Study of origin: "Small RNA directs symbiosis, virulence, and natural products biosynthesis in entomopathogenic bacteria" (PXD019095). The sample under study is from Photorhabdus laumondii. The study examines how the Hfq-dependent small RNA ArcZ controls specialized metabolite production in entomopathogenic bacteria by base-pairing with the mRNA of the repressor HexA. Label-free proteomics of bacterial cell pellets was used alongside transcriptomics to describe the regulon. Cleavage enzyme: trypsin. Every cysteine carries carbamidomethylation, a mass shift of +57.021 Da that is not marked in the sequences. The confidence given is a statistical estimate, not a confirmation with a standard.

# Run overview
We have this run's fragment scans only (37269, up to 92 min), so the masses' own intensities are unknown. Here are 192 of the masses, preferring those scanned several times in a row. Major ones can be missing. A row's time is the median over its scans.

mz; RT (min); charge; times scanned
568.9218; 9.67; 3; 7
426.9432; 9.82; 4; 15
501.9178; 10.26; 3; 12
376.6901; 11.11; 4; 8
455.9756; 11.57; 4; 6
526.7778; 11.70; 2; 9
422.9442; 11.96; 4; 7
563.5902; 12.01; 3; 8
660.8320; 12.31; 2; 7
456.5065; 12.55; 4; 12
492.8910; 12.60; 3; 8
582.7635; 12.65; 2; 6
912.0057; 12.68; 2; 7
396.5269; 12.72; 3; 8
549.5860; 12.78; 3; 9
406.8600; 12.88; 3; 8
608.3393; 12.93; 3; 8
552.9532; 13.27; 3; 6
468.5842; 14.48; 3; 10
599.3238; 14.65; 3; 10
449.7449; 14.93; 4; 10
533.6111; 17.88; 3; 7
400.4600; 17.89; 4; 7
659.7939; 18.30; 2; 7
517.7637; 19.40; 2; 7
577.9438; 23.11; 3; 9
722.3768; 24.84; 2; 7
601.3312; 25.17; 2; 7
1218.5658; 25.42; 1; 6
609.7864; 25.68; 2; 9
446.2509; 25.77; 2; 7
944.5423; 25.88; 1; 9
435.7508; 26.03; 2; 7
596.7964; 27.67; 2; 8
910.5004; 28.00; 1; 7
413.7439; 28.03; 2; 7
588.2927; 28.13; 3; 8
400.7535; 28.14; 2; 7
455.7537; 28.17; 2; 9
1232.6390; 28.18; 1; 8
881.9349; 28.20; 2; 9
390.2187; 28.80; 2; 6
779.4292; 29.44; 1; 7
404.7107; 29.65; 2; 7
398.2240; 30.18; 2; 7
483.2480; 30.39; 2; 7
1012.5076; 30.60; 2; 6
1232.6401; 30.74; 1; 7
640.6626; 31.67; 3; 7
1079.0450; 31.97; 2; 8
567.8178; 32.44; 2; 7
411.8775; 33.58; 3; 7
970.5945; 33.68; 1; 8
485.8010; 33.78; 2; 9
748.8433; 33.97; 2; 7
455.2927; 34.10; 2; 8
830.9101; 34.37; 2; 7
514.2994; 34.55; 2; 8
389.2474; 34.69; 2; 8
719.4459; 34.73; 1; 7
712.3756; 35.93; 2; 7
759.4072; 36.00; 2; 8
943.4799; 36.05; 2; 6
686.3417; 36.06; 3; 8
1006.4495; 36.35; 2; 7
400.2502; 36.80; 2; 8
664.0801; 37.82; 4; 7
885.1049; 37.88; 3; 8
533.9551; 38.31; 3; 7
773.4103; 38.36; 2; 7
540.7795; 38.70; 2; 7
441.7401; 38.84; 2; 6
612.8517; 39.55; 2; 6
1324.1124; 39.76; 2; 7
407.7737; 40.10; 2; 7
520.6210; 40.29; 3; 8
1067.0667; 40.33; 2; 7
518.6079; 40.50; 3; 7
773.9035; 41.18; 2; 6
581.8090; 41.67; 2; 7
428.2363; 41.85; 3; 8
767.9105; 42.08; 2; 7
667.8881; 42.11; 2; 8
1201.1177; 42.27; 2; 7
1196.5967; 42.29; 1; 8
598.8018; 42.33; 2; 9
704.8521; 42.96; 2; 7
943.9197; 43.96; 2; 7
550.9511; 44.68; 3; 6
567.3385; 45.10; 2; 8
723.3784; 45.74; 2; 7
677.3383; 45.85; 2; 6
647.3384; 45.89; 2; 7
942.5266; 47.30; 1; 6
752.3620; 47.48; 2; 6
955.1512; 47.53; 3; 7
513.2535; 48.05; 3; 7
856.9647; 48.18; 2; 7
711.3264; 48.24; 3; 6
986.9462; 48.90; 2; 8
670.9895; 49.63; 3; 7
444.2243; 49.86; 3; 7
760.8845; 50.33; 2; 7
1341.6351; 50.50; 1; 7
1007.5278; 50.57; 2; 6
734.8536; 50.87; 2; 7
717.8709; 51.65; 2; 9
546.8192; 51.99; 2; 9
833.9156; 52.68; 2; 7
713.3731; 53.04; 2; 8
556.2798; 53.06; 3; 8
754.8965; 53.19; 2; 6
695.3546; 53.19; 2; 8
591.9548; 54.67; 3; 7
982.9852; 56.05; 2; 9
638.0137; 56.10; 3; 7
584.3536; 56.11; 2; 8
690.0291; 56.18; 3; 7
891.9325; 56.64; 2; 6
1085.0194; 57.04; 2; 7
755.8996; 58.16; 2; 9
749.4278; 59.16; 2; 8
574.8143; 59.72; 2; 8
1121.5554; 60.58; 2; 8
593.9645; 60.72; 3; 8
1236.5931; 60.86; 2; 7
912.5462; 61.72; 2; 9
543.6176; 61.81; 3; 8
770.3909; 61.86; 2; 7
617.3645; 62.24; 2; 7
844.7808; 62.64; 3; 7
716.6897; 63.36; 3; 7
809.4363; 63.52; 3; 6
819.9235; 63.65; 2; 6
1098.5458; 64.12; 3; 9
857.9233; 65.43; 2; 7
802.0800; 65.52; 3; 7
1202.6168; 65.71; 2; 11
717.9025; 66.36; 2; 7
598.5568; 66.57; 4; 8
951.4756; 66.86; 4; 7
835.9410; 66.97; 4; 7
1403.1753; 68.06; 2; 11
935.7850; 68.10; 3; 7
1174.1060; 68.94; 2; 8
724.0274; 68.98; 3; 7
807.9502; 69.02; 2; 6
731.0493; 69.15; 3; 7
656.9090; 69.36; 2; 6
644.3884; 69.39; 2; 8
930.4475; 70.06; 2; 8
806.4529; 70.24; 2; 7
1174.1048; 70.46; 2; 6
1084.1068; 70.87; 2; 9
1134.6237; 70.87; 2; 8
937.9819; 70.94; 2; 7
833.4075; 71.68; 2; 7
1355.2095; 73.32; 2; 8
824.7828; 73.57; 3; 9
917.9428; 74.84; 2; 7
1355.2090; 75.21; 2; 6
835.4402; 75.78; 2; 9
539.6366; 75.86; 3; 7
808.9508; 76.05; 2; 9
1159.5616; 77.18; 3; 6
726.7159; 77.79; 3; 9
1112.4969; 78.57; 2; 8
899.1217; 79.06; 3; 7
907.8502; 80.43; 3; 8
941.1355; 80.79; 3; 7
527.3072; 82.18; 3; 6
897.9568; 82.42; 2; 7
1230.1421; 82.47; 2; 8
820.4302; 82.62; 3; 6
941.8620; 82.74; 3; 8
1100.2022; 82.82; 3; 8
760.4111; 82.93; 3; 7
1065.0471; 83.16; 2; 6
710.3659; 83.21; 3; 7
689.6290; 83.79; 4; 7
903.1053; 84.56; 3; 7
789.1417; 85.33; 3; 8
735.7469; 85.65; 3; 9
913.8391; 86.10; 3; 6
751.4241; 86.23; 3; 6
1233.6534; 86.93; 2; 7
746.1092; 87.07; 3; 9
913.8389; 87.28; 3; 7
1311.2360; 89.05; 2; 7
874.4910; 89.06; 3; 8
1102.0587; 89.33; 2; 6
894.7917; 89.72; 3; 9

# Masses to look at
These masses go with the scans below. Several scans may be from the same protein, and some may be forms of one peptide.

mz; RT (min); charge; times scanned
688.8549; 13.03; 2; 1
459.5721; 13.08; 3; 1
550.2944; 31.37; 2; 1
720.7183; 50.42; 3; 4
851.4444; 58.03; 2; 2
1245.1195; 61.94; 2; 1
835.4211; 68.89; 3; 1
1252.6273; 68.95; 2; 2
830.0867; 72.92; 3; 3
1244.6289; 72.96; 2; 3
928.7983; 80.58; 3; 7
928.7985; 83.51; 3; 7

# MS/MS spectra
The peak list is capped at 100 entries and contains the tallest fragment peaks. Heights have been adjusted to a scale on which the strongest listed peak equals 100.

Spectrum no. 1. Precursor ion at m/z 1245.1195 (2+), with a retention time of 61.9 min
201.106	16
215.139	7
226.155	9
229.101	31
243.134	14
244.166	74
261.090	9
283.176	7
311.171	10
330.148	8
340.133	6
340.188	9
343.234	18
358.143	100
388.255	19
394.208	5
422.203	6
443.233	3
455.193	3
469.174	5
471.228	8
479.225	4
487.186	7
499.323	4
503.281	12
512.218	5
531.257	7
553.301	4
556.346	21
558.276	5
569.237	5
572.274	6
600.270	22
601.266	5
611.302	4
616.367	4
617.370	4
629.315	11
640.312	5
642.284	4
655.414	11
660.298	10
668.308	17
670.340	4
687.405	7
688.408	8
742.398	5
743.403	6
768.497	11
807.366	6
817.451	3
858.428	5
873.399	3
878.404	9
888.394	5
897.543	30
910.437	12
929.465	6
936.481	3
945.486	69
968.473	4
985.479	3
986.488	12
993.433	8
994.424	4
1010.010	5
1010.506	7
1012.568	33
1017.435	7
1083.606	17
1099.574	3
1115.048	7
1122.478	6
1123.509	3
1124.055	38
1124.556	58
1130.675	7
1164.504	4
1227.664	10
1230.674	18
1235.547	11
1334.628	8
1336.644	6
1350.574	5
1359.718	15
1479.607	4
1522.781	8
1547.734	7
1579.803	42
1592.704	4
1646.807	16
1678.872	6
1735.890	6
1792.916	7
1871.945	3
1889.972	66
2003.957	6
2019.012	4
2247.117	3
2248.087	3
Putative peptide: IEPMEPGGVGYEFAN(deam)EIVGGVVPK
Certainty: almost certain
From: Elongation factor G (fusA, Q7N9B2)
Ions assigned: 358.143 = int(EPM), 244.166 = y2+, 945.486 = y19++, 1889.972 = y19+, 1124.556 = y22++ 13C, 1579.803 = y15+, 1124.055 = y22++, 1012.568 = y10+, 229.101 = int(PM), 897.543 = y9+, 600.270 = b5+, 556.346 = y6+, 1230.674 = y12+, 343.234 = y3+, 1083.606 = y11+, 201.106 = int(PM-CO), 1359.718 = y13+, 243.134 = b2+, 910.437 = b9+, 768.497 = y8+, 655.414 = y7+, 311.171 = int(PGGV), 261.090 = int(ME), 226.155 = y2-H2O+, 340.188 = b3+, 471.228 = b4+, 1522.781 = y14+, 1792.916 = y18+, 487.186 = int(EPME), 215.139 = a2+, 1010.506 = y20++ 13C, 1115.048 = y22-H2O++, 531.257 = int(PGGVGY), 340.133 = int(EPM-H2O), 572.274 = a5+, 1735.890 = y17+, 1678.872 = y16+, 569.237 = int(PMEPGG), 1010.010 = y20++, 601.266 = b5+ 13C, 512.218 = int(PMEPG), 2019.012 = y20+, 499.323 = y5+, 1592.704 = b15+, 455.193 = int(PMEP), 2248.087 = y22+ 13C, 443.233 = a4+, 2247.117 = y22+, 1871.945 = y19-H2O+, 936.481 = y19-H2O++

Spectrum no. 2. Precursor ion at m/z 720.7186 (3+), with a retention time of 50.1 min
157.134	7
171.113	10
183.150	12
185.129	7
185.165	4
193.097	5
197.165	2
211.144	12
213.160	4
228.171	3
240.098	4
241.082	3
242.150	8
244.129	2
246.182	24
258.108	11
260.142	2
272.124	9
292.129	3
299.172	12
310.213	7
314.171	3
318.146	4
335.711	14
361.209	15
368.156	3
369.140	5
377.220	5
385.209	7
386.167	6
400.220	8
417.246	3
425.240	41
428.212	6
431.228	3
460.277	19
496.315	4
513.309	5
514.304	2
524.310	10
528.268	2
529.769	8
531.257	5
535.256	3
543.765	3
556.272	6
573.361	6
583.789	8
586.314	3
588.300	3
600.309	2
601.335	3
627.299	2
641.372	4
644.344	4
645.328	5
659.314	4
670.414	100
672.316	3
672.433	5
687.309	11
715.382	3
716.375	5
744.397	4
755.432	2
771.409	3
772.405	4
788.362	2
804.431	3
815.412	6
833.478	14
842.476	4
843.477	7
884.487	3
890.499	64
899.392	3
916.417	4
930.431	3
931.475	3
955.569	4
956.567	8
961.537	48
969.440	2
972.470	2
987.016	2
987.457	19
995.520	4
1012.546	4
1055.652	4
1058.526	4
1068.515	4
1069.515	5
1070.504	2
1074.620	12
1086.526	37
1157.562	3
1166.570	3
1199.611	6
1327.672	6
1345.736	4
Putative peptide: GIQEQMKN(deam)GVLAGYPIVDVK
Certainty: almost certain
From: Elongation factor G (fusA, Q7N9B2)
Ions assigned: 670.414 = y6+, 890.499 = y8+, 961.537 = y9+, 425.240 = int(PIVD), 1086.526 = b10+, 246.182 = y2+, 987.457 = b9+, 460.277 = y4+, 361.209 = y3+, 833.478 = y7+, 335.711 = y6++, 183.150 = int(PI-CO), 211.144 = int(PI), 299.172 = b3+, 1074.620 = y10+, 687.309 = b6+, 258.108 = int(QE), 171.113 = b2+, 524.310 = int(PIVDV), 272.124 = int(N(deam)GV), 242.150 = int(IQ), 400.220 = a4+, 185.129 = int(LA), 310.213 = int(PIV), 385.209 = int(N(deam)GVL), 157.134 = int(LA-CO), 1327.672 = b13+, 556.272 = b5+, 815.412 = b7+, 1199.611 = b11+, 428.212 = b4+, 573.361 = y5+, 386.167 = int(QEQ), 1058.526 = a10+, 1345.736 = y13+, 1068.515 = b10-H2O+, 185.165 = int(VL-CO), 240.098 = int(QE-H2O), 659.314 = a6+, 995.520 = y18++, 318.146 = int(GYP), 213.160 = int(VL), 543.765 = b10++, 417.246 = y7++, 368.156 = int(QEQ-H2O), 228.171 = y2-H2O+, 930.431 = b8+, 431.228 = int(GYPI), 535.256 = b10-NH3++, 314.171 = int(VDV), 292.129 = int(AGY), 260.142 = int(MK), 969.440 = b9-H2O+, 600.309 = b11++, 244.129 = int(KN(deam)), 987.016 = y18-NH3++

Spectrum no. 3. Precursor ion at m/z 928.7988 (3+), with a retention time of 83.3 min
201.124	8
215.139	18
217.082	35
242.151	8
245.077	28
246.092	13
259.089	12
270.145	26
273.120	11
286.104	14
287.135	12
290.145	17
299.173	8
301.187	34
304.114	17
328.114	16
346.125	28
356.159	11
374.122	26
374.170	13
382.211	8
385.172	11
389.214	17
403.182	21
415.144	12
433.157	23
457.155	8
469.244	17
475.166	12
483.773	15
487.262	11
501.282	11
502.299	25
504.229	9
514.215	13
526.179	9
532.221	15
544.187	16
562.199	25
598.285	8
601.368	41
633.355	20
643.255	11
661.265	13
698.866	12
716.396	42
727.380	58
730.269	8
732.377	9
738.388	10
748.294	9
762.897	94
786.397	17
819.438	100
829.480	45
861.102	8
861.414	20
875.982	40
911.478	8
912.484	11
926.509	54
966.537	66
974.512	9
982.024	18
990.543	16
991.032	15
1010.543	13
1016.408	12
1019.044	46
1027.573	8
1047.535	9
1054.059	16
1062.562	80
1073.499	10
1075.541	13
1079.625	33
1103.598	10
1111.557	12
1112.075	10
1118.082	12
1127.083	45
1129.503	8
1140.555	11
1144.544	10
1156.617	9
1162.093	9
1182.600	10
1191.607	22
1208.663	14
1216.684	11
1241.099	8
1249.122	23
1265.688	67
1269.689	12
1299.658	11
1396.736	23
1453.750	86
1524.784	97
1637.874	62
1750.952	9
Putative peptide: VSTDEESGQTIIAGMGELHLDVLVDR
Certainty: almost certain
From: Elongation factor G (fusA, Q7N9B2)
Ions assigned: 819.438 = y15++, 1524.784 = y14+, 762.897 = y14++, 1453.750 = y13+, 1062.562 = y20++, 1265.688 = y11+, 966.537 = y8+, 1637.874 = y15+, 727.380 = y13++, 926.509 = y17++, 1019.044 = y19++, 829.480 = y7+, 1127.083 = y21++, 716.396 = y6+, 601.368 = y5+, 875.982 = y16++, 217.082 = int(TD), 301.187 = y5++, 1079.625 = y9+, 346.125 = int(TDE), 245.077 = int(DE), 270.145 = b3-H2O+, 374.122 = int(DEE), 502.299 = y4+, 1396.736 = y12+, 1249.122 = y23++, 433.157 = int(STDE), 1191.607 = y22++, 403.182 = b4+, 633.355 = y11++, 982.024 = y18-NH3++, 215.139 = int(TI), 389.214 = y3+, 290.145 = y2+, 304.114 = int(STD), 328.114 = int(TDE-H2O), 990.543 = y18++, 1054.059 = y20-NH3++, 991.032 = y18++ 13C, 532.221 = b5+, 483.773 = y8++, 1208.663 = y10+, 286.104 = int(STD-H2O), 514.215 = b5-H2O+, 374.170 = int(SGQT), 246.092 = int(GMG), 661.265 = b6+, 1010.543 = y19-NH3++, 259.089 = int(EE), 475.166 = int(TDEE), 1118.082 = y21-H2O++, 698.866 = y12++, 287.135 = int(GQT), 1016.408 = b10-H2O+, 643.255 = b6-H2O+, 385.172 = b4-H2O+, 1299.658 = y24++, 273.120 = y2-NH3+, 1182.600 = y22-H2O++, 748.294 = b7+, 1750.952 = y16+, 504.229 = a5+, 1129.503 = b11-H2O+, 242.151 = int(IAG)

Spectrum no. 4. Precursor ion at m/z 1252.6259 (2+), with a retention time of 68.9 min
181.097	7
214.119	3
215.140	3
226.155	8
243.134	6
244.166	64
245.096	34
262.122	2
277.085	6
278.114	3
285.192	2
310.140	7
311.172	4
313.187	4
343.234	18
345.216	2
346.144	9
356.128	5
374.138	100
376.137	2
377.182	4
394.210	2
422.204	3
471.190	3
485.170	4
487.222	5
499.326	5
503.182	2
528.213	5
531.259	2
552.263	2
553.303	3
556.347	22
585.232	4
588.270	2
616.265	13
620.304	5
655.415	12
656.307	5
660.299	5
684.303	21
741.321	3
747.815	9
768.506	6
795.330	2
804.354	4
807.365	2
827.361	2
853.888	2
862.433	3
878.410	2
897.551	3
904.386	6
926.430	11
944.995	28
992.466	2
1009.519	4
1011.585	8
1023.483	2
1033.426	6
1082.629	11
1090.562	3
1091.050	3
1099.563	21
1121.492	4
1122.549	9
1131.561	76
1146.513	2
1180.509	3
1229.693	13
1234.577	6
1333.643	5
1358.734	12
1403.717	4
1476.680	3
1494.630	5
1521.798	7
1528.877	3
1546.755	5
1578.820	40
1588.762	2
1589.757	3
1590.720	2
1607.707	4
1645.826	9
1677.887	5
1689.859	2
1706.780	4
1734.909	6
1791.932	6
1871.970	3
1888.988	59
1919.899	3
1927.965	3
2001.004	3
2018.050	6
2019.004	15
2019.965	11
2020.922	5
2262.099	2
Compared with scan 1, the neutral mass is about 15.01 Da heavier. The peaks in common include that scan's b2+, y2+, y3+, y5+, y6+, y7+ and y8+. Shifted by that mass, divided by the ion's charge: scan 1's b15+ to 1607.707, y22+ to 2262.099, y22++ to 1131.561.
Putative peptide: IEPM(ox)EPGGVGYEFANEIVGGVVPK
Certainty: almost certain
From: Elongation factor G (fusA, Q7N9B2)
Ions assigned: 374.138 = int(EPM(ox)), 1131.561 = y22++, 244.166 = y2+, 1888.988 = y19+, 1578.820 = y15+, 245.096 = int(PM(ox)), 944.995 = y19++, 556.347 = y6+, 1099.563 = y22-CH4SO++, 343.234 = y3+, 1229.693 = y12+, 616.265 = b5+, 655.415 = y7+, 1358.734 = y13+, 926.430 = b9+, 1082.629 = y11+, 1122.549 = y22-H2O++, 1011.585 = y10+, 226.155 = y2-H2O+, 1521.798 = y14+, 243.134 = b2+, 1791.932 = y18+, 768.506 = y8+, 277.085 = int(M(ox)E), 1734.909 = y17+, 1677.887 = y16+, 528.213 = int(PM(ox)EPG), 487.222 = b4+, 499.326 = y5+, 356.128 = int(EPM(ox)-H2O), 1607.707 = b15+, 585.232 = int(PM(ox)EPGG), 377.182 = int(GVGY), 1009.519 = y20++, 313.187 = int(VGGV), 311.172 = int(PGGV), 215.140 = a2+, 2001.004 = y20-NH3+, 214.119 = int(GGV), 471.190 = int(PM(ox)EP), 862.433 = b9-CH4SO+, 1871.970 = y19-NH3+, 827.361 = b8+, 531.259 = int(PGGVGY), 552.263 = b5-CH4SO+, 2262.099 = y22+, 588.270 = a5+, 503.182 = int(EPM(ox)E), 1146.513 = b11+

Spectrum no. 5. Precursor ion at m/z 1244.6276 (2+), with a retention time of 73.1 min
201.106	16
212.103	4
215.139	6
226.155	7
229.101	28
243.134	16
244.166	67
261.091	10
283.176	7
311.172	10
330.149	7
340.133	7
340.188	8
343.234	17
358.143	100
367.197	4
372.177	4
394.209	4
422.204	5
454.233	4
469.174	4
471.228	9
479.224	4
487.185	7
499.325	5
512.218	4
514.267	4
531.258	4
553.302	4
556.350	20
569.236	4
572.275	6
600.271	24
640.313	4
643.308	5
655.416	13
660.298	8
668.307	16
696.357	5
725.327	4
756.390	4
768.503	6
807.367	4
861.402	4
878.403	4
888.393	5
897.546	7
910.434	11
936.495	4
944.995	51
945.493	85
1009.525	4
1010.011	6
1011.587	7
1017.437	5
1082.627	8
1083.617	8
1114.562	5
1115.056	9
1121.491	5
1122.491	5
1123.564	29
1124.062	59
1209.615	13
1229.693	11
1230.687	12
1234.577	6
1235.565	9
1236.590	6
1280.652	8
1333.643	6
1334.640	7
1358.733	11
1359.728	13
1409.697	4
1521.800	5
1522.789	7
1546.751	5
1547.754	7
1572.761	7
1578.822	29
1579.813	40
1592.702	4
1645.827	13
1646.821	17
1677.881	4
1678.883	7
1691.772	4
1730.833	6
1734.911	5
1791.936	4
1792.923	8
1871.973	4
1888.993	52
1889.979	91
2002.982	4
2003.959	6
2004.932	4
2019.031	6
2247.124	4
Against scan 1, the neutral mass is about 0.98 Da lighter. Shared peaks include scan 1's b9+, y2+, y3+, y5+, y6+, y7+, y8+ and y9+. Shifted by that mass: scan 1's y10+ to 1011.587, y11+ to 1082.627, y12+ to 1229.693, y13+ to 1358.733, y14+ to 1521.800.
Putative peptide: IEPMEPGGVGYEFANEIVGGVVPK
Certainty: almost certain
From: Elongation factor G (fusA, Q7N9B2)
Ions assigned: 358.143 = int(EPM), 1889.979 = y19+ 13C, 945.493 = y19++ 13C, 244.166 = y2+, 1124.062 = y22++ 13C, 1888.993 = y19+, 944.995 = y19++, 1579.813 = y15+ 13C, 1123.564 = y22++, 1578.822 = y15+, 600.271 = b5+, 556.350 = y6+, 343.234 = y3+, 243.134 = b2+, 655.416 = y7+, 1359.728 = y13+ 13C, 1230.687 = y12+ 13C, 910.434 = b9+, 1358.733 = y13+, 1229.693 = y12+, 311.172 = int(PGGV), 1115.056 = y22-NH3++, 471.228 = b4+, 1082.627 = y11+, 1083.617 = y11+ 13C, 1792.923 = y18+ 13C, 340.188 = b3+, 340.133 = int(EPM-H2O), 897.546 = y9+, 1522.789 = y14+ 13C, 226.155 = y2-H2O+, 1678.883 = y16+ 13C, 1011.587 = y10+, 487.185 = int(EPME), 215.139 = a2+, 1010.011 = y20++ 13C, 768.503 = y8+, 572.275 = a5+, 1521.800 = y14+, 1734.911 = y17+, 1114.562 = y22-H2O++, 499.325 = y5+, 936.495 = y19-NH3++, 569.236 = int(PMEPGG), 531.258 = int(PGGVGY), 212.103 = int(PGG), 1677.881 = y16+, 1009.525 = y20++, 1871.973 = y19-NH3+, 512.218 = int(PMEPG), 1791.936 = y18+
Likely co-fragmented peptide: ALIEEMASAYEAPQEVIEFYGK (2+), giving 367.197 = y3+, 514.267 = y4+, 643.308 = y5+, 756.390 = y6+, 1209.615 = y10+, 1280.652 = y11+, 1409.697 = y12+, 1572.761 = y13+, 1730.833 = y15+

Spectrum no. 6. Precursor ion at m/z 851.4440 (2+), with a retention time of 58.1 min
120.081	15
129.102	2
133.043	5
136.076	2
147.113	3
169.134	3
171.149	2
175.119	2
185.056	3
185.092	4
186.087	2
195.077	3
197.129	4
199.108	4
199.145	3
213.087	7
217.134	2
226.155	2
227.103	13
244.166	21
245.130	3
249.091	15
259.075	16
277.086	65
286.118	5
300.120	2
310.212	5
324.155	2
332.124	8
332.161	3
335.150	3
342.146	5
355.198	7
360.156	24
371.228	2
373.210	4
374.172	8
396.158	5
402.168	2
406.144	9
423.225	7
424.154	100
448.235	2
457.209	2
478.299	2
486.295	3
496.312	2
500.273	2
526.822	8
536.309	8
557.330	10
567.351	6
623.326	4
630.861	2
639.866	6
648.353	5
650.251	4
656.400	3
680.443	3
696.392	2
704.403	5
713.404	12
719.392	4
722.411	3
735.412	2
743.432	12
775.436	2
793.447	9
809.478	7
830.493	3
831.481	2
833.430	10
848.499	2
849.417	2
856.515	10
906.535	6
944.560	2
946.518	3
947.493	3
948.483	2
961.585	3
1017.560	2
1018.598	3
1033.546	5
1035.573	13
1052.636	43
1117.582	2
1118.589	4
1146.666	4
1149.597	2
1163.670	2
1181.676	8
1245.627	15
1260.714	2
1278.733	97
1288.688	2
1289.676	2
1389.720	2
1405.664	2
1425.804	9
Putative peptide: M(ox)EFPEPVISVAIEPK
Certainty: almost certain
From: Elongation factor G (fusA, Q7N9B2)
Ions assigned: 424.154 = b3+, 1278.733 = y12+, 277.086 = b2+, 1052.636 = y10+, 360.156 = b3-CH4SO+, 244.166 = y2+, 259.075 = b2-H2O+, 120.081 = F immonium, 249.091 = a2+, 227.103 = int(PE), 713.404 = y13++, 743.432 = y7+, 856.515 = y8+, 557.330 = y5+, 406.144 = b3-H2O+, 1425.804 = y13+, 526.822 = y10++, 374.172 = int(EFP), 536.309 = int(PEPVI), 1181.676 = y11+, 355.198 = y3-H2O+, 423.225 = int(PEPV), 213.087 = b2-CH4SO+, 639.866 = y12++, 567.351 = int(PVISVA), 396.158 = a3+, 704.403 = y13-H2O++, 310.212 = int(PVI), 650.251 = b5+, 199.108 = int(PE-CO), 197.129 = int(PV), 373.210 = y3+, 169.134 = int(PV-CO), 656.400 = y6+, 245.130 = int(FP), 486.295 = y4+, 147.113 = y1+, 226.155 = y2-H2O+, 1260.714 = y12-H2O+, 217.134 = int(FP-CO), 478.299 = y9++, 630.861 = y12-H2O++, 371.228 = int(ISVA), 129.102 = y1-H2O+, 496.312 = int(PVISV), 457.209 = b4-CH4SO+, 1163.670 = y11-H2O+, 324.155 = int(PEP)
Likely co-fragmented peptide: QVLHGISLLGQCPDSINASLICR (3+), giving 175.119 = y1+, 335.150 = y2+, 448.235 = y3+, 648.353 = y5+, 719.392 = y6+, 735.412 = b7+, 833.430 = y7+, 848.499 = b8+, 946.518 = y8+, 961.585 = b9+, 1018.598 = b10+, 1033.546 = y9+, 1146.666 = b11+, 1245.627 = y11+, 1405.664 = y12+

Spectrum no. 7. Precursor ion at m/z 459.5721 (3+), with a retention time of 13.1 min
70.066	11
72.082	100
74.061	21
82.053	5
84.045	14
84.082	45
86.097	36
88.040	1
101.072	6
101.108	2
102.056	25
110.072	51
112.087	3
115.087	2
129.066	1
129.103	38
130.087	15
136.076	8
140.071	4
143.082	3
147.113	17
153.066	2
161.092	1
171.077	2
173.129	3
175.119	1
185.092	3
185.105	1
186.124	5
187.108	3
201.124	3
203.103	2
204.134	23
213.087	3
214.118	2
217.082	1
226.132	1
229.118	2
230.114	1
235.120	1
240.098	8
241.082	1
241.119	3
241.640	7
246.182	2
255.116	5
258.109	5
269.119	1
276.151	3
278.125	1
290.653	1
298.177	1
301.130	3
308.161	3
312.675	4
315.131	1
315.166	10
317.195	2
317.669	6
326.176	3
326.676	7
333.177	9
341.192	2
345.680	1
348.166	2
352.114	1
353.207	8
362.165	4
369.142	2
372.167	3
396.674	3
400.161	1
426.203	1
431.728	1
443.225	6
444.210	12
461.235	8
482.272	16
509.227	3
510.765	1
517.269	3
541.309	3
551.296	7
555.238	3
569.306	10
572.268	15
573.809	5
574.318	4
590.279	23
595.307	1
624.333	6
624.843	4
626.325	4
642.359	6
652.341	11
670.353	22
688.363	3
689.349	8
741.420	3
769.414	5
Putative peptide: ETIRSTVEQEGK
Certainty: almost certain
From: Elongation factor G (fusA, Q7N9B2)
Ions assigned: 72.082 = V immonium, 84.082 = K-NH3 immonium, 129.103 = y1-H2O+, 86.097 = L/I immonium, 102.056 = a1+, 204.134 = y2+, 590.279 = y5+, 670.353 = b6-H2O+, 74.061 = y1++, 147.113 = y1+, 482.272 = b4-H2O+, 130.087 = y1-NH3+, 572.268 = y5-H2O+, 84.045 = E-H2O immonium, 444.210 = y4-NH3+, 315.166 = y3-H2O+, 569.306 = b5-H2O+, 333.177 = y3+, 461.235 = y4+, 689.349 = y6+, 240.098 = int(EQ-H2O), 241.640 = b4-H2O++, 443.225 = y4-H2O+, 624.333 = y11++, 101.072 = Q immonium, 769.414 = b7-H2O+, 573.809 = y10++, 186.124 = y2-H2O+, 258.109 = int(EQ), 574.318 = y10++ 13C, 624.843 = y11++ 13C, 173.129 = int(TV-CO), 517.269 = y9++, 688.363 = b6+, 112.087 = R-NH3 immonium, 187.108 = y2-NH3+, 201.124 = int(TV), 213.087 = b2-H2O+, 203.103 = a2+, 101.108 = K immonium, 229.118 = int(VE), 230.114 = int(EQ-CO), 315.131 = int(QEG)

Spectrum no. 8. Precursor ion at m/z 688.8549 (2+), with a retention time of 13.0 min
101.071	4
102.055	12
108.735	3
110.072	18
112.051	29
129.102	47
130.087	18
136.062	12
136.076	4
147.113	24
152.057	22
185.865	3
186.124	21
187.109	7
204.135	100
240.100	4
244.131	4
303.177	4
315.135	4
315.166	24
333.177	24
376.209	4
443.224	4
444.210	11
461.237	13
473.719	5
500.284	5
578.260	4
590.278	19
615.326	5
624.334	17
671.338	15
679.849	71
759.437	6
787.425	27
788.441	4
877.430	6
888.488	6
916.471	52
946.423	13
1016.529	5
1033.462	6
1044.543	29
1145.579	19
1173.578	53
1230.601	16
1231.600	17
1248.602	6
Same neutral mass as scan 7, in a different charge state and at about the same time. Recurring here: that scan's y1+, y2+, y3+, y4+, y5+ and y11++.
Putative peptide: ETIRSTVEQEGK
Certainty: almost certain
From: Elongation factor G (fusA, Q7N9B2)
Ions assigned: 204.135 = y2+, 679.849 = parent-H2O++, 1173.578 = b10+, 916.471 = b8+, 129.102 = y1-H2O+, 1044.543 = b9+, 787.425 = b7+, 315.166 = y3-H2O+, 147.113 = y1+, 333.177 = y3+, 186.124 = y2-H2O+, 1145.579 = a10+, 590.278 = y5+, 130.087 = y1-NH3+, 1231.600 = b11+ 13C, 624.334 = y11++, 1230.601 = b11+, 671.338 = b6-NH3+, 461.237 = y4+, 102.055 = a1+, 444.210 = y4-NH3+, 187.109 = y2-NH3+, 877.430 = y8+, 759.437 = a7+, 888.488 = a8+, 1016.529 = a9+, 500.284 = b4+, 615.326 = y11-H2O++, 788.441 = b7+ 13C, 101.071 = Q immonium, 443.224 = y4-H2O+, 315.135 = int(QEG)

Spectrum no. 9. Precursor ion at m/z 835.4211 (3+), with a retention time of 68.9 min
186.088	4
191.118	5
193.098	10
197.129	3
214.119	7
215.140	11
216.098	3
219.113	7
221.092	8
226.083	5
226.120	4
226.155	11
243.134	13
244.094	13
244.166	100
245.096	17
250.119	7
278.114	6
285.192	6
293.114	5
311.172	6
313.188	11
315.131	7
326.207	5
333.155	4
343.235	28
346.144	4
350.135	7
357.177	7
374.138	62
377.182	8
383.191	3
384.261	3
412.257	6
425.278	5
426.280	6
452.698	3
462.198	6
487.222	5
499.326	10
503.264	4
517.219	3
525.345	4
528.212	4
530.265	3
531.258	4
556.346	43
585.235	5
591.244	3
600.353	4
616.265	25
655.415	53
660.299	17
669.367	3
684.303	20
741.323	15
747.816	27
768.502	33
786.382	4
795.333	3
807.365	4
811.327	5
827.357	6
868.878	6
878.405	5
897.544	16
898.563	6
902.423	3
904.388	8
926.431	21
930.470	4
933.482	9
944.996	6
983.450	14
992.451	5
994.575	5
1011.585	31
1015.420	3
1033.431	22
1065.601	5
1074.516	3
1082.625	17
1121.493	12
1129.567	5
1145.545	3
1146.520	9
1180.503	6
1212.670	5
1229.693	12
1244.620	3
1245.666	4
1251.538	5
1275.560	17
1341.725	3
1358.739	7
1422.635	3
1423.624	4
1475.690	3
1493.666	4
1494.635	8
The same neutral mass as scan 4, at another charge and at about the same time. Recurring here: scan 4's y6+, y7+, y8+, y10+, y11+, y12+, y13+ and y19++.
Putative peptide: IEPM(ox)EPGGVGYEFANEIVGGVVPK
Certainty: almost certain
From: Elongation factor G (fusA, Q7N9B2)
Ions assigned: 244.166 = y2+, 374.138 = int(EPM(ox)), 655.415 = y7+, 556.346 = y6+, 768.502 = y8+, 1011.585 = y10+, 343.235 = y3+, 616.265 = b5+, 926.431 = b9+, 1275.560 = b12+, 1082.625 = y11+, 245.096 = int(PM(ox)), 897.544 = y9+, 983.450 = b10+, 244.094 = int(NE), 243.134 = b2+, 1229.693 = y12+, 215.140 = a2+, 226.155 = y2-H2O+, 313.188 = int(VGGV), 193.098 = int(GY-CO), 499.326 = y5+, 1146.520 = b11+, 377.182 = int(GVGY), 221.092 = int(GY), 214.119 = int(GGV), 357.177 = int(NEI), 350.135 = int(GYE), 1358.739 = y13+, 219.113 = int(FA), 315.131 = int(ANE), 827.357 = b8+, 462.198 = int(EFAN), 944.996 = y19++, 311.172 = int(PGGV), 293.114 = int(YE), 1065.601 = y11-NH3+, 326.207 = y3-NH3+, 425.278 = y4-NH3+, 191.118 = int(FA-CO), 585.235 = int(PM(ox)EPGG), 226.083 = int(NE-H2O), 487.222 = b4+, 1212.670 = y12-NH3+, 1493.666 = b14+, 186.088 = int(AN), 528.212 = int(PM(ox)EPG), 531.258 = int(PGGVGY), 333.155 = int(FAN), 1423.624 = b13+ 13C, 197.129 = int(VP), 216.098 = int(NE-CO), 1074.516 = y21-NH3++, 1422.635 = b13+

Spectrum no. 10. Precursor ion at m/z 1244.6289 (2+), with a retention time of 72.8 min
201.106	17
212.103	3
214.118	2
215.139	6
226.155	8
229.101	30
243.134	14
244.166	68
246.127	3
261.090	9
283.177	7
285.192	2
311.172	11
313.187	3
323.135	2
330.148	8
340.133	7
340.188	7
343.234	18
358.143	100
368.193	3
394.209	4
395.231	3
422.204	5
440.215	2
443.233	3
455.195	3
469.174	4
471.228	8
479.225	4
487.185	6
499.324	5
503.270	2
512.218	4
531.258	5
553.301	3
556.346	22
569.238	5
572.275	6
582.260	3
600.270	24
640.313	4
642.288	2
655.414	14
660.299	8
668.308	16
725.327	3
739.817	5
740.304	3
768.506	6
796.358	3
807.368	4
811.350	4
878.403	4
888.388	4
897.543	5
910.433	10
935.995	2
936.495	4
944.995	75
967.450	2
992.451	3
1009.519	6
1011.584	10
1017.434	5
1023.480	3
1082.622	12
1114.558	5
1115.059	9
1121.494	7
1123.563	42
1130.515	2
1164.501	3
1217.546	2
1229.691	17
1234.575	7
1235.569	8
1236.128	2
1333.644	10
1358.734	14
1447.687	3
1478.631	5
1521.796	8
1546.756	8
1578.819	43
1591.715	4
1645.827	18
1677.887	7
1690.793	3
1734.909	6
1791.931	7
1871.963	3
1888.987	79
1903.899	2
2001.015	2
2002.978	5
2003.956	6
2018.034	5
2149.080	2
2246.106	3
The same precursor as scan 5 and at about the same time. Shared peaks include scan 5's y15+, y16+, y17+, y18+, y19+, y19++, y20++ and y22++.
Putative peptide: IEPMEPGGVGYEFANEIVGGVVPK
Certainty: almost certain
From: Elongation factor G (fusA, Q7N9B2)
Ions assigned: 358.143 = int(EPM), 1888.987 = y19+, 944.995 = y19++, 244.166 = y2+, 1578.819 = y15+, 1123.563 = y22++, 229.101 = int(PM), 600.270 = b5+, 556.346 = y6+, 343.234 = y3+, 201.106 = int(PM-CO), 1229.691 = y12+, 1358.734 = y13+, 655.414 = y7+, 243.134 = b2+, 1082.622 = y11+, 311.172 = int(PGGV), 1011.584 = y10+, 910.433 = b9+, 1115.059 = y22-NH3++, 261.090 = int(ME), 471.228 = b4+, 226.155 = y2-H2O+, 1521.796 = y14+, 340.188 = b3+, 1791.931 = y18+, 340.133 = int(EPM-H2O), 1677.887 = y16+, 1734.909 = y17+, 487.185 = int(EPME), 768.506 = y8+, 1009.519 = y20++, 215.139 = a2+, 572.275 = a5+, 1114.558 = y22-H2O++, 531.258 = int(PGGVGY), 2018.034 = y20+, 499.324 = y5+, 897.543 = y9+, 569.238 = int(PMEPGG), 512.218 = int(PMEPG), 1591.715 = b15+, 936.495 = y19-H2O++ 13C, 455.195 = int(PMEP), 1871.963 = y19-NH3+, 2246.106 = y22+, 212.103 = int(PGG), 582.260 = b5-H2O+, 313.187 = int(VGGV), 368.193 = int(PGGVG), 443.233 = a4+, 214.118 = int(GGV), 935.995 = y19-H2O++, 2001.015 = y20-NH3+, 2149.080 = y21+, 967.450 = b10+, 1130.515 = b11+

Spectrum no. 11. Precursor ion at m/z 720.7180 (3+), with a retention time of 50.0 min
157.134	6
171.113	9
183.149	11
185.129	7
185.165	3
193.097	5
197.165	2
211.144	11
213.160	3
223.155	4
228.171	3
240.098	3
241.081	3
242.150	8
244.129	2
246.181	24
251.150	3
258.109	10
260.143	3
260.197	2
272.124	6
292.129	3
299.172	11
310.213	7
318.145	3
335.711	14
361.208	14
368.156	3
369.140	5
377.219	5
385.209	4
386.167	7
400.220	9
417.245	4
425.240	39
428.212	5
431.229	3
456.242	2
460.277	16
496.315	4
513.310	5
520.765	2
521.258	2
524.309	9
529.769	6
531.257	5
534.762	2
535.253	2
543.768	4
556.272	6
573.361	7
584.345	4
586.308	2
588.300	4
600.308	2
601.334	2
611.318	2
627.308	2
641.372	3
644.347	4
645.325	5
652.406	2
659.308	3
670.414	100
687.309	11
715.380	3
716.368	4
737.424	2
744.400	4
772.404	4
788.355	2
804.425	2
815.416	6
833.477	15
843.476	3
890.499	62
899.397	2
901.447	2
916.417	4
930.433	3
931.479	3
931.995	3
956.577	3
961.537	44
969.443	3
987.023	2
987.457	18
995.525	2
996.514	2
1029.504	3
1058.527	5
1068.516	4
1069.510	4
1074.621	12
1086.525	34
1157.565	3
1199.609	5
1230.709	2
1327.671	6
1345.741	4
The same precursor as scan 2 and at about the same time. The peaks in common include that scan's y6++, y7+, y7++, y8+, y9+, y10+, y13+ and y18++.
Putative peptide: GIQEQMKN(deam)GVLAGYPIVDVK
Certainty: almost certain
From: Elongation factor G (fusA, Q7N9B2)
Ions assigned: 670.414 = y6+, 890.499 = y8+, 961.537 = y9+, 425.240 = int(PIVD), 1086.525 = b10+, 246.181 = y2+, 987.457 = b9+, 460.277 = y4+, 833.477 = y7+, 361.208 = y3+, 335.711 = y6++, 1074.621 = y10+, 299.172 = b3+, 687.309 = b6+, 211.144 = int(PI), 183.149 = int(PI-CO), 258.109 = int(QE), 400.220 = a4+, 171.113 = b2+, 524.309 = int(PIVDV), 242.150 = int(IQ), 310.213 = int(PIV), 185.129 = int(LA), 573.361 = y5+, 386.167 = int(QEQ), 1327.671 = b13+, 556.272 = b5+, 157.134 = int(LA-CO), 815.416 = b7+, 272.124 = int(N(deam)GV), 428.212 = b4+, 1058.527 = a10+, 1199.609 = b11+, 1069.510 = b10-H2O+ 13C, 385.209 = int(N(deam)GVL), 417.245 = y7++, 543.768 = b10++, 1345.741 = y13+, 1068.516 = b10-H2O+, 260.143 = int(MK), 318.145 = int(GYP), 240.098 = int(QE-H2O), 185.165 = int(VL-CO), 431.229 = int(GYPI), 213.160 = int(VL), 228.171 = y2-H2O+, 292.129 = int(AGY), 969.443 = b9-H2O+, 930.433 = b8+, 368.156 = int(QEQ-H2O), 737.424 = y14++, 652.406 = y6-H2O+, 244.129 = int(KN(deam)), 534.762 = b10-H2O++, 600.308 = b11++, 627.308 = b12-NH3++, 535.253 = b10-NH3++, 995.525 = y18++, 1230.709 = y12+

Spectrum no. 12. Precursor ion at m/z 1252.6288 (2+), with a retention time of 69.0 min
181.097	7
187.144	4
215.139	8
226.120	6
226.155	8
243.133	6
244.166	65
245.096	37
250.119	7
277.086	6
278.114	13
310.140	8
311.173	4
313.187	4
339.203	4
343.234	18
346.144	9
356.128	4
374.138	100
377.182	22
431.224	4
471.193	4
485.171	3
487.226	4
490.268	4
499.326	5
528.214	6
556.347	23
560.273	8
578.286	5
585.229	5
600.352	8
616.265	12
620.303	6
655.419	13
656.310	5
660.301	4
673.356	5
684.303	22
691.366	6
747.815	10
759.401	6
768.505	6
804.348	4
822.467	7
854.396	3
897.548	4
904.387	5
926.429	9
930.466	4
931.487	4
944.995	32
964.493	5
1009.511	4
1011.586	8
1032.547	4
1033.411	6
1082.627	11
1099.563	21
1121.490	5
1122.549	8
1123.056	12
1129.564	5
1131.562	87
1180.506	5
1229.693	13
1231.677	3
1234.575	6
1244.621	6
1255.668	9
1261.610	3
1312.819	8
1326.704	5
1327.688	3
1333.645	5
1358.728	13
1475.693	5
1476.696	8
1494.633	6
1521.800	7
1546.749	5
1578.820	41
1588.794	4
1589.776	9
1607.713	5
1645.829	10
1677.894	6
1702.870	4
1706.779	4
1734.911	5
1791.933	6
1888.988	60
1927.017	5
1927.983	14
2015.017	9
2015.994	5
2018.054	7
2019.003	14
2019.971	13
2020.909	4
Same neutral mass as scan 9, in a different charge state and at about the same time. Shared peaks include scan 9's y7+, y8+, y9+, y10+, y11+, y12+, y13+ and y19++.
Putative peptide: IEPM(ox)EPGGVGYEFANEIVGGVVPK
Certainty: almost certain
From: Elongation factor G (fusA, Q7N9B2)
Ions assigned: 374.138 = int(EPM(ox)), 1131.562 = y22++, 244.166 = y2+, 1888.988 = y19+, 1578.820 = y15+, 245.096 = int(PM(ox)), 944.995 = y19++, 556.347 = y6+, 377.182 = int(GVGY), 1099.563 = y22-CH4SO++, 343.234 = y3+, 1358.728 = y13+, 655.419 = y7+, 1229.693 = y12+, 1123.056 = y22-NH3++, 616.265 = b5+, 1082.627 = y11+, 926.429 = b9+, 1011.586 = y10+, 226.155 = y2-H2O+, 1122.549 = y22-H2O++, 215.139 = a2+, 1521.800 = y14+, 243.133 = b2+, 1791.933 = y18+, 768.505 = y8+, 1677.894 = y16+, 528.214 = int(PM(ox)EPG), 277.086 = int(M(ox)E), 1734.911 = y17+, 499.326 = y5+, 585.229 = int(PM(ox)EPGG), 1607.713 = b15+, 356.128 = int(EPM(ox)-H2O), 897.548 = y9+, 487.226 = b4+, 311.173 = int(PGGV), 471.193 = int(PM(ox)EP), 313.187 = int(VGGV), 1009.511 = y20++

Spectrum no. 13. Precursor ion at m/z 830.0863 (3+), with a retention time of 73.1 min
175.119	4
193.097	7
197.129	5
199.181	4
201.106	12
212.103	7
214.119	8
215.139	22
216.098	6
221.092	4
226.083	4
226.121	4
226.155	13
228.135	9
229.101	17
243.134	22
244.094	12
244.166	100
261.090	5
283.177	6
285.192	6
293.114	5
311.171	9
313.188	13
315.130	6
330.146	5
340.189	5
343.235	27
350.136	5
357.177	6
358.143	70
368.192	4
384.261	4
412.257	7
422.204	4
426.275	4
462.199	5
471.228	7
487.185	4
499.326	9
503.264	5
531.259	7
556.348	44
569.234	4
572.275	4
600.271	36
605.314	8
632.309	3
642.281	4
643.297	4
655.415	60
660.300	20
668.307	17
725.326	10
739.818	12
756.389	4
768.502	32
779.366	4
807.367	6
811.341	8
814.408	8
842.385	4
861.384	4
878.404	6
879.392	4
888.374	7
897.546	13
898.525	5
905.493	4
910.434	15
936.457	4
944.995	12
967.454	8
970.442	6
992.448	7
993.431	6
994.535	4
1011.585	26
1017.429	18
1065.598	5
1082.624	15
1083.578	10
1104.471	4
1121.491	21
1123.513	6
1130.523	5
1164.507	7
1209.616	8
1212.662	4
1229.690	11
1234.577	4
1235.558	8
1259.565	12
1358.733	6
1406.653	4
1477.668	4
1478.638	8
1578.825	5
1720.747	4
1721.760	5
The same neutral mass as scan 5, in a different charge state and at about the same time. The peaks in common include that scan's y8+, y9+, y10+, y11+, y12+, y13+, y15+ and y19++.
Putative peptide: IEPMEPGGVGYEFANEIVGGVVPK
Certainty: almost certain
From: Elongation factor G (fusA, Q7N9B2)
Ions assigned: 244.166 = y2+, 358.143 = int(EPM), 655.415 = y7+, 556.348 = y6+, 600.271 = b5+, 768.502 = y8+, 343.235 = y3+, 1011.585 = y10+, 243.134 = b2+, 215.139 = a2+, 229.101 = int(PM), 1082.624 = y11+, 910.434 = b9+, 897.546 = y9+, 226.155 = y2-H2O+, 313.188 = int(VGGV), 244.094 = int(NE), 1259.565 = b12+, 201.106 = int(PM-CO), 944.995 = y19++, 1229.690 = y12+, 499.326 = y5+, 311.171 = int(PGGV), 214.119 = int(GGV), 967.454 = b10+, 212.103 = int(PGG), 193.097 = int(GY-CO), 531.259 = int(PGGVGY), 471.228 = b4+, 357.177 = int(NEI), 1358.733 = y13+, 315.130 = int(ANE), 216.098 = int(NE-CO), 340.189 = b3+, 293.114 = int(YE), 1130.523 = b11+, 261.090 = int(ME), 350.136 = int(GYE), 197.129 = int(VP), 1065.598 = y11-NH3+, 1578.825 = y15+, 462.199 = int(EFAN), 1721.760 = b16+ 13C, 572.275 = a5+, 226.083 = int(NE-H2O), 221.092 = int(GY), 1212.662 = y12-NH3+, 569.234 = int(PMEPGG), 1720.747 = b16+, 368.192 = int(PGGVG), 1477.668 = b14+, 487.185 = int(EPME)

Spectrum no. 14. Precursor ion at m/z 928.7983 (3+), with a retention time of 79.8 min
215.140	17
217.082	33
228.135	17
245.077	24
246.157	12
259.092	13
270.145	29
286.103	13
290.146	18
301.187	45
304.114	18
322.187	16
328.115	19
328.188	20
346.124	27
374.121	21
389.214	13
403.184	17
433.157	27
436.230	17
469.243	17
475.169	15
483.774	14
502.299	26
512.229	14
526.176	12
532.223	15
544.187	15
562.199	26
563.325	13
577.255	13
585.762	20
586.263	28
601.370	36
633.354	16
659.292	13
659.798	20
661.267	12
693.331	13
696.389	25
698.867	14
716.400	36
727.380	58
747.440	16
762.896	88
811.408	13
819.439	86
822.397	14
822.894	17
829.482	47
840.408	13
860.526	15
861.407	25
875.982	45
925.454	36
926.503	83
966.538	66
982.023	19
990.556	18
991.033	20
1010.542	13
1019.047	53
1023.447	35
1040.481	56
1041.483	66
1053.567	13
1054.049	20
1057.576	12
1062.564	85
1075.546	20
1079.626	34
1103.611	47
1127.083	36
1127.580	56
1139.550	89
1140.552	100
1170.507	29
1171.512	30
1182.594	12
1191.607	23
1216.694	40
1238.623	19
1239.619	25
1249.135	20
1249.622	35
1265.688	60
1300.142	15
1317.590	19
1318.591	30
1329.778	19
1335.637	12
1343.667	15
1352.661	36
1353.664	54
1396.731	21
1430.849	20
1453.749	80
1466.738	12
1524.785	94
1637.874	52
The same precursor as scan 3, but 4 min earlier. The peaks in common include that scan's y15+, y15++, y16++, y17++, y19++, y20++, y21++ and y22++.
Putative peptide: VSTDEESGQTIIAGMGELHLDVLVDR
Certainty: almost certain
From: Elongation factor G (fusA, Q7N9B2)
Ions assigned: 1524.785 = y14+, 762.896 = y14++, 819.439 = y15++, 1062.564 = y20++, 926.503 = y17++, 1453.749 = y13+, 966.538 = y8+, 1265.688 = y11+, 727.380 = y13++, 1127.580 = y21++ 13C, 1019.047 = y19++, 1637.874 = y15+, 829.482 = y7+, 301.187 = y5++, 875.982 = y16++, 1127.083 = y21++, 716.400 = y6+, 601.370 = y5+, 1079.626 = y9+, 217.082 = int(TD), 270.145 = b3-H2O+, 433.157 = int(STDE), 346.124 = int(TDE), 502.299 = y4+, 1239.619 = b24-NH3++, 245.077 = int(DE), 1191.607 = y22++, 1396.731 = y12+, 374.121 = int(DEE), 1054.049 = y20-NH3++, 328.188 = int(LDV), 328.115 = int(TDE-H2O), 982.023 = y18-NH3++, 304.114 = int(STD), 290.146 = y2+, 403.184 = b4+, 215.140 = int(TI), 633.354 = y11++, 475.169 = int(TDEE), 532.223 = b5+, 483.774 = y8++, 698.867 = y12++, 389.214 = y3+, 286.103 = int(STD-H2O), 259.092 = int(EE), 1010.542 = y19-NH3++, 1053.567 = y20-H2O++, 1182.594 = y22-H2O++, 661.267 = b6+
Likely co-fragmented peptide: TNDPHSATAQFFINVVDNDFLNFR (3+), giving 322.187 = y2+, 436.230 = y3+, 696.389 = y5+, 811.408 = y6+, 925.454 = y7+, 1023.447 = b10+, 1040.481 = y8+, 1139.550 = y9+, 1170.507 = b11+, 1238.623 = y10+, 1317.590 = b12+, 1352.661 = y11+

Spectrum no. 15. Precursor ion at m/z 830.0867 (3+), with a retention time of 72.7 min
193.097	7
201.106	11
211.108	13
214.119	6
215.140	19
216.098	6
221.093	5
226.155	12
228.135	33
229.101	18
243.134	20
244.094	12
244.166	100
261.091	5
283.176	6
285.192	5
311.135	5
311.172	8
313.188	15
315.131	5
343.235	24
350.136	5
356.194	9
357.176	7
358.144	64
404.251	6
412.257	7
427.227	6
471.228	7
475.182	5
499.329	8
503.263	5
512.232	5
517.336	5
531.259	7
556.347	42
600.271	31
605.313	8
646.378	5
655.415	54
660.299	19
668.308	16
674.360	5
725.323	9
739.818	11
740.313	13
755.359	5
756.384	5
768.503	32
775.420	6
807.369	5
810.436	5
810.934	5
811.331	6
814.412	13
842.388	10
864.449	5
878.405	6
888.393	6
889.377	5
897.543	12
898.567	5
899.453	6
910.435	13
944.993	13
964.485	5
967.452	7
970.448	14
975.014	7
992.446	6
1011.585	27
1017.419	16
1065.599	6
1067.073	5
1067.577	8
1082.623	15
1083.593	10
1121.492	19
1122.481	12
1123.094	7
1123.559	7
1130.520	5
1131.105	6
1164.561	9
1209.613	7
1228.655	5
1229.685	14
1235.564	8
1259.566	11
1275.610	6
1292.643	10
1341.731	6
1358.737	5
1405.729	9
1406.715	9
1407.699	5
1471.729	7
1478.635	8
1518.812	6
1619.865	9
The same precursor as scan 13 and at about the same time. Recurring here: scan 13's y7+, y8+, y9+, y10+, y11+, y12+, y13+ and y19++.
Putative peptide: IEPMEPGGVGYEFANEIVGGVVPK
Certainty: almost certain
From: Elongation factor G (fusA, Q7N9B2)
Ions assigned: 244.166 = y2+, 358.144 = int(EPM), 655.415 = y7+, 556.347 = y6+, 768.503 = y8+, 600.271 = b5+, 1011.585 = y10+, 343.235 = y3+, 243.134 = b2+, 215.140 = a2+, 229.101 = int(PM), 1082.623 = y11+, 313.188 = int(VGGV), 1229.685 = y12+, 910.435 = b9+, 944.993 = y19++, 897.543 = y9+, 226.155 = y2-H2O+, 244.094 = int(NE), 1259.566 = b12+, 201.106 = int(PM-CO), 499.329 = y5+, 311.172 = int(PGGV), 1123.559 = y22++, 471.228 = b4+, 967.452 = b10+, 531.259 = int(PGGVGY), 193.097 = int(GY-CO), 357.176 = int(NEI), 214.119 = int(GGV), 216.098 = int(NE-CO), 1065.599 = y11-NH3+, 350.136 = int(GYE), 1358.737 = y13+, 1130.520 = b11+, 221.093 = int(GY), 315.131 = int(ANE), 261.091 = int(ME)

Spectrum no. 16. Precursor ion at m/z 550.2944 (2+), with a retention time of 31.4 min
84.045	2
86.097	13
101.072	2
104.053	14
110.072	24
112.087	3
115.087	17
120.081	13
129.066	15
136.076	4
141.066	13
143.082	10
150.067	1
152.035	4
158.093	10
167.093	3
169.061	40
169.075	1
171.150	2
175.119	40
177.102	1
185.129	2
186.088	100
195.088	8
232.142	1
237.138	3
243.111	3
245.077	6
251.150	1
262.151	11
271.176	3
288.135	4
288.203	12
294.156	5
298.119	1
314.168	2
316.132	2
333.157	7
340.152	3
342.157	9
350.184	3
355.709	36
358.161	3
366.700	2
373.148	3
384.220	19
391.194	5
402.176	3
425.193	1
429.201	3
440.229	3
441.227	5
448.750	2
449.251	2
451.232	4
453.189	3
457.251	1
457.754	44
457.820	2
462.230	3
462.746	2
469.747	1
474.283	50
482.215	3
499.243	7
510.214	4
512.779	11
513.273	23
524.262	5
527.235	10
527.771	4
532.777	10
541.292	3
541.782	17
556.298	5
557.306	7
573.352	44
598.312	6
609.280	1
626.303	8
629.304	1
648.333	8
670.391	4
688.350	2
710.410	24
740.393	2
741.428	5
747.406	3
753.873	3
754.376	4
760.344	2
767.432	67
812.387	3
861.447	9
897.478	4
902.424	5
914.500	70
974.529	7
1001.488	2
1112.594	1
Putative peptide: GQFGHVWLR
Certainty: almost certain
From: Elongation factor G (fusA, Q7N9B2)
Ions assigned: 186.088 = b2+, 914.500 = y7+, 767.432 = y6+, 474.283 = y3+, 457.754 = y7++, 573.352 = y4+, 169.061 = b2-NH3+, 175.119 = y1+, 355.709 = y5++, 710.410 = y5+, 110.072 = H immonium, 513.273 = y8-NH3++, 384.220 = y6++, 541.782 = parent-NH3++, 86.097 = L/I immonium, 120.081 = F immonium, 288.203 = y2+, 158.093 = a2+, 527.235 = b5+, 342.157 = int(FGH), 626.303 = b6+, 195.088 = int(GH), 499.243 = a5+, 333.157 = b3+, 598.312 = a6+, 294.156 = int(GHV), 441.227 = int(FGHV), 510.214 = b5-NH3+, 897.478 = y7-NH3+, 541.292 = parent-H2O++, 112.087 = R-NH3 immonium, 812.387 = b7+, 271.176 = y2-NH3+, 167.093 = int(GH-CO), 373.148 = b4-NH3+, 237.138 = int(HV), 101.072 = Q immonium, 84.045 = Q-NH3 immonium, 316.132 = b3-NH3+, 609.280 = b6-NH3+, 457.251 = y3-NH3+
Likely co-fragmented peptide: AAMTYHLNVVSAESR (3+), giving 143.082 = b2+, 262.151 = y2+, 391.194 = y3+, 462.230 = y4+, 648.333 = y6+, 747.406 = y7+, 861.447 = y8+, 902.424 = b8+, 974.529 = y9+, 1001.488 = b9+

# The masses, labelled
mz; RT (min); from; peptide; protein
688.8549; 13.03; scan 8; ETIRSTVEQEGK; fusA
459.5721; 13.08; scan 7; ETIRSTVEQEGK; fusA
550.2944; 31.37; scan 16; GQFGHVWLR; fusA
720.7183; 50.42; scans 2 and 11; GIQEQMKN(deam)GVLAGYPIVDVK; fusA
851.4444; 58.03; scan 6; M(ox)EFPEPVISVAIEPK; fusA
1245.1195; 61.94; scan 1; IEPMEPGGVGYEFAN(deam)EIVGGVVPK; fusA
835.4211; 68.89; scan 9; IEPM(ox)EPGGVGYEFANEIVGGVVPK; fusA
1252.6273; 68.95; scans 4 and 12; IEPM(ox)EPGGVGYEFANEIVGGVVPK; fusA
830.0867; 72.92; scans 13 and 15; IEPMEPGGVGYEFANEIVGGVVPK; fusA
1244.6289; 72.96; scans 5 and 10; IEPMEPGGVGYEFANEIVGGVVPK; fusA
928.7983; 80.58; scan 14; VSTDEESGQTIIAGMGELHLDVLVDR; fusA
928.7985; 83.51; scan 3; VSTDEESGQTIIAGMGELHLDVLVDR; fusA

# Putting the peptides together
- Scans 1, 2, 3, 4, 5, 6, 7, 8, 9, 10, 11, 12, 13, 14, 15 and 16: 6 peptides of Elongation factor G (fusA, Q7N9B2). These scans cover residues 409-423, 447-472, 492-503, 512-544 and 553-572 of its 702 residues.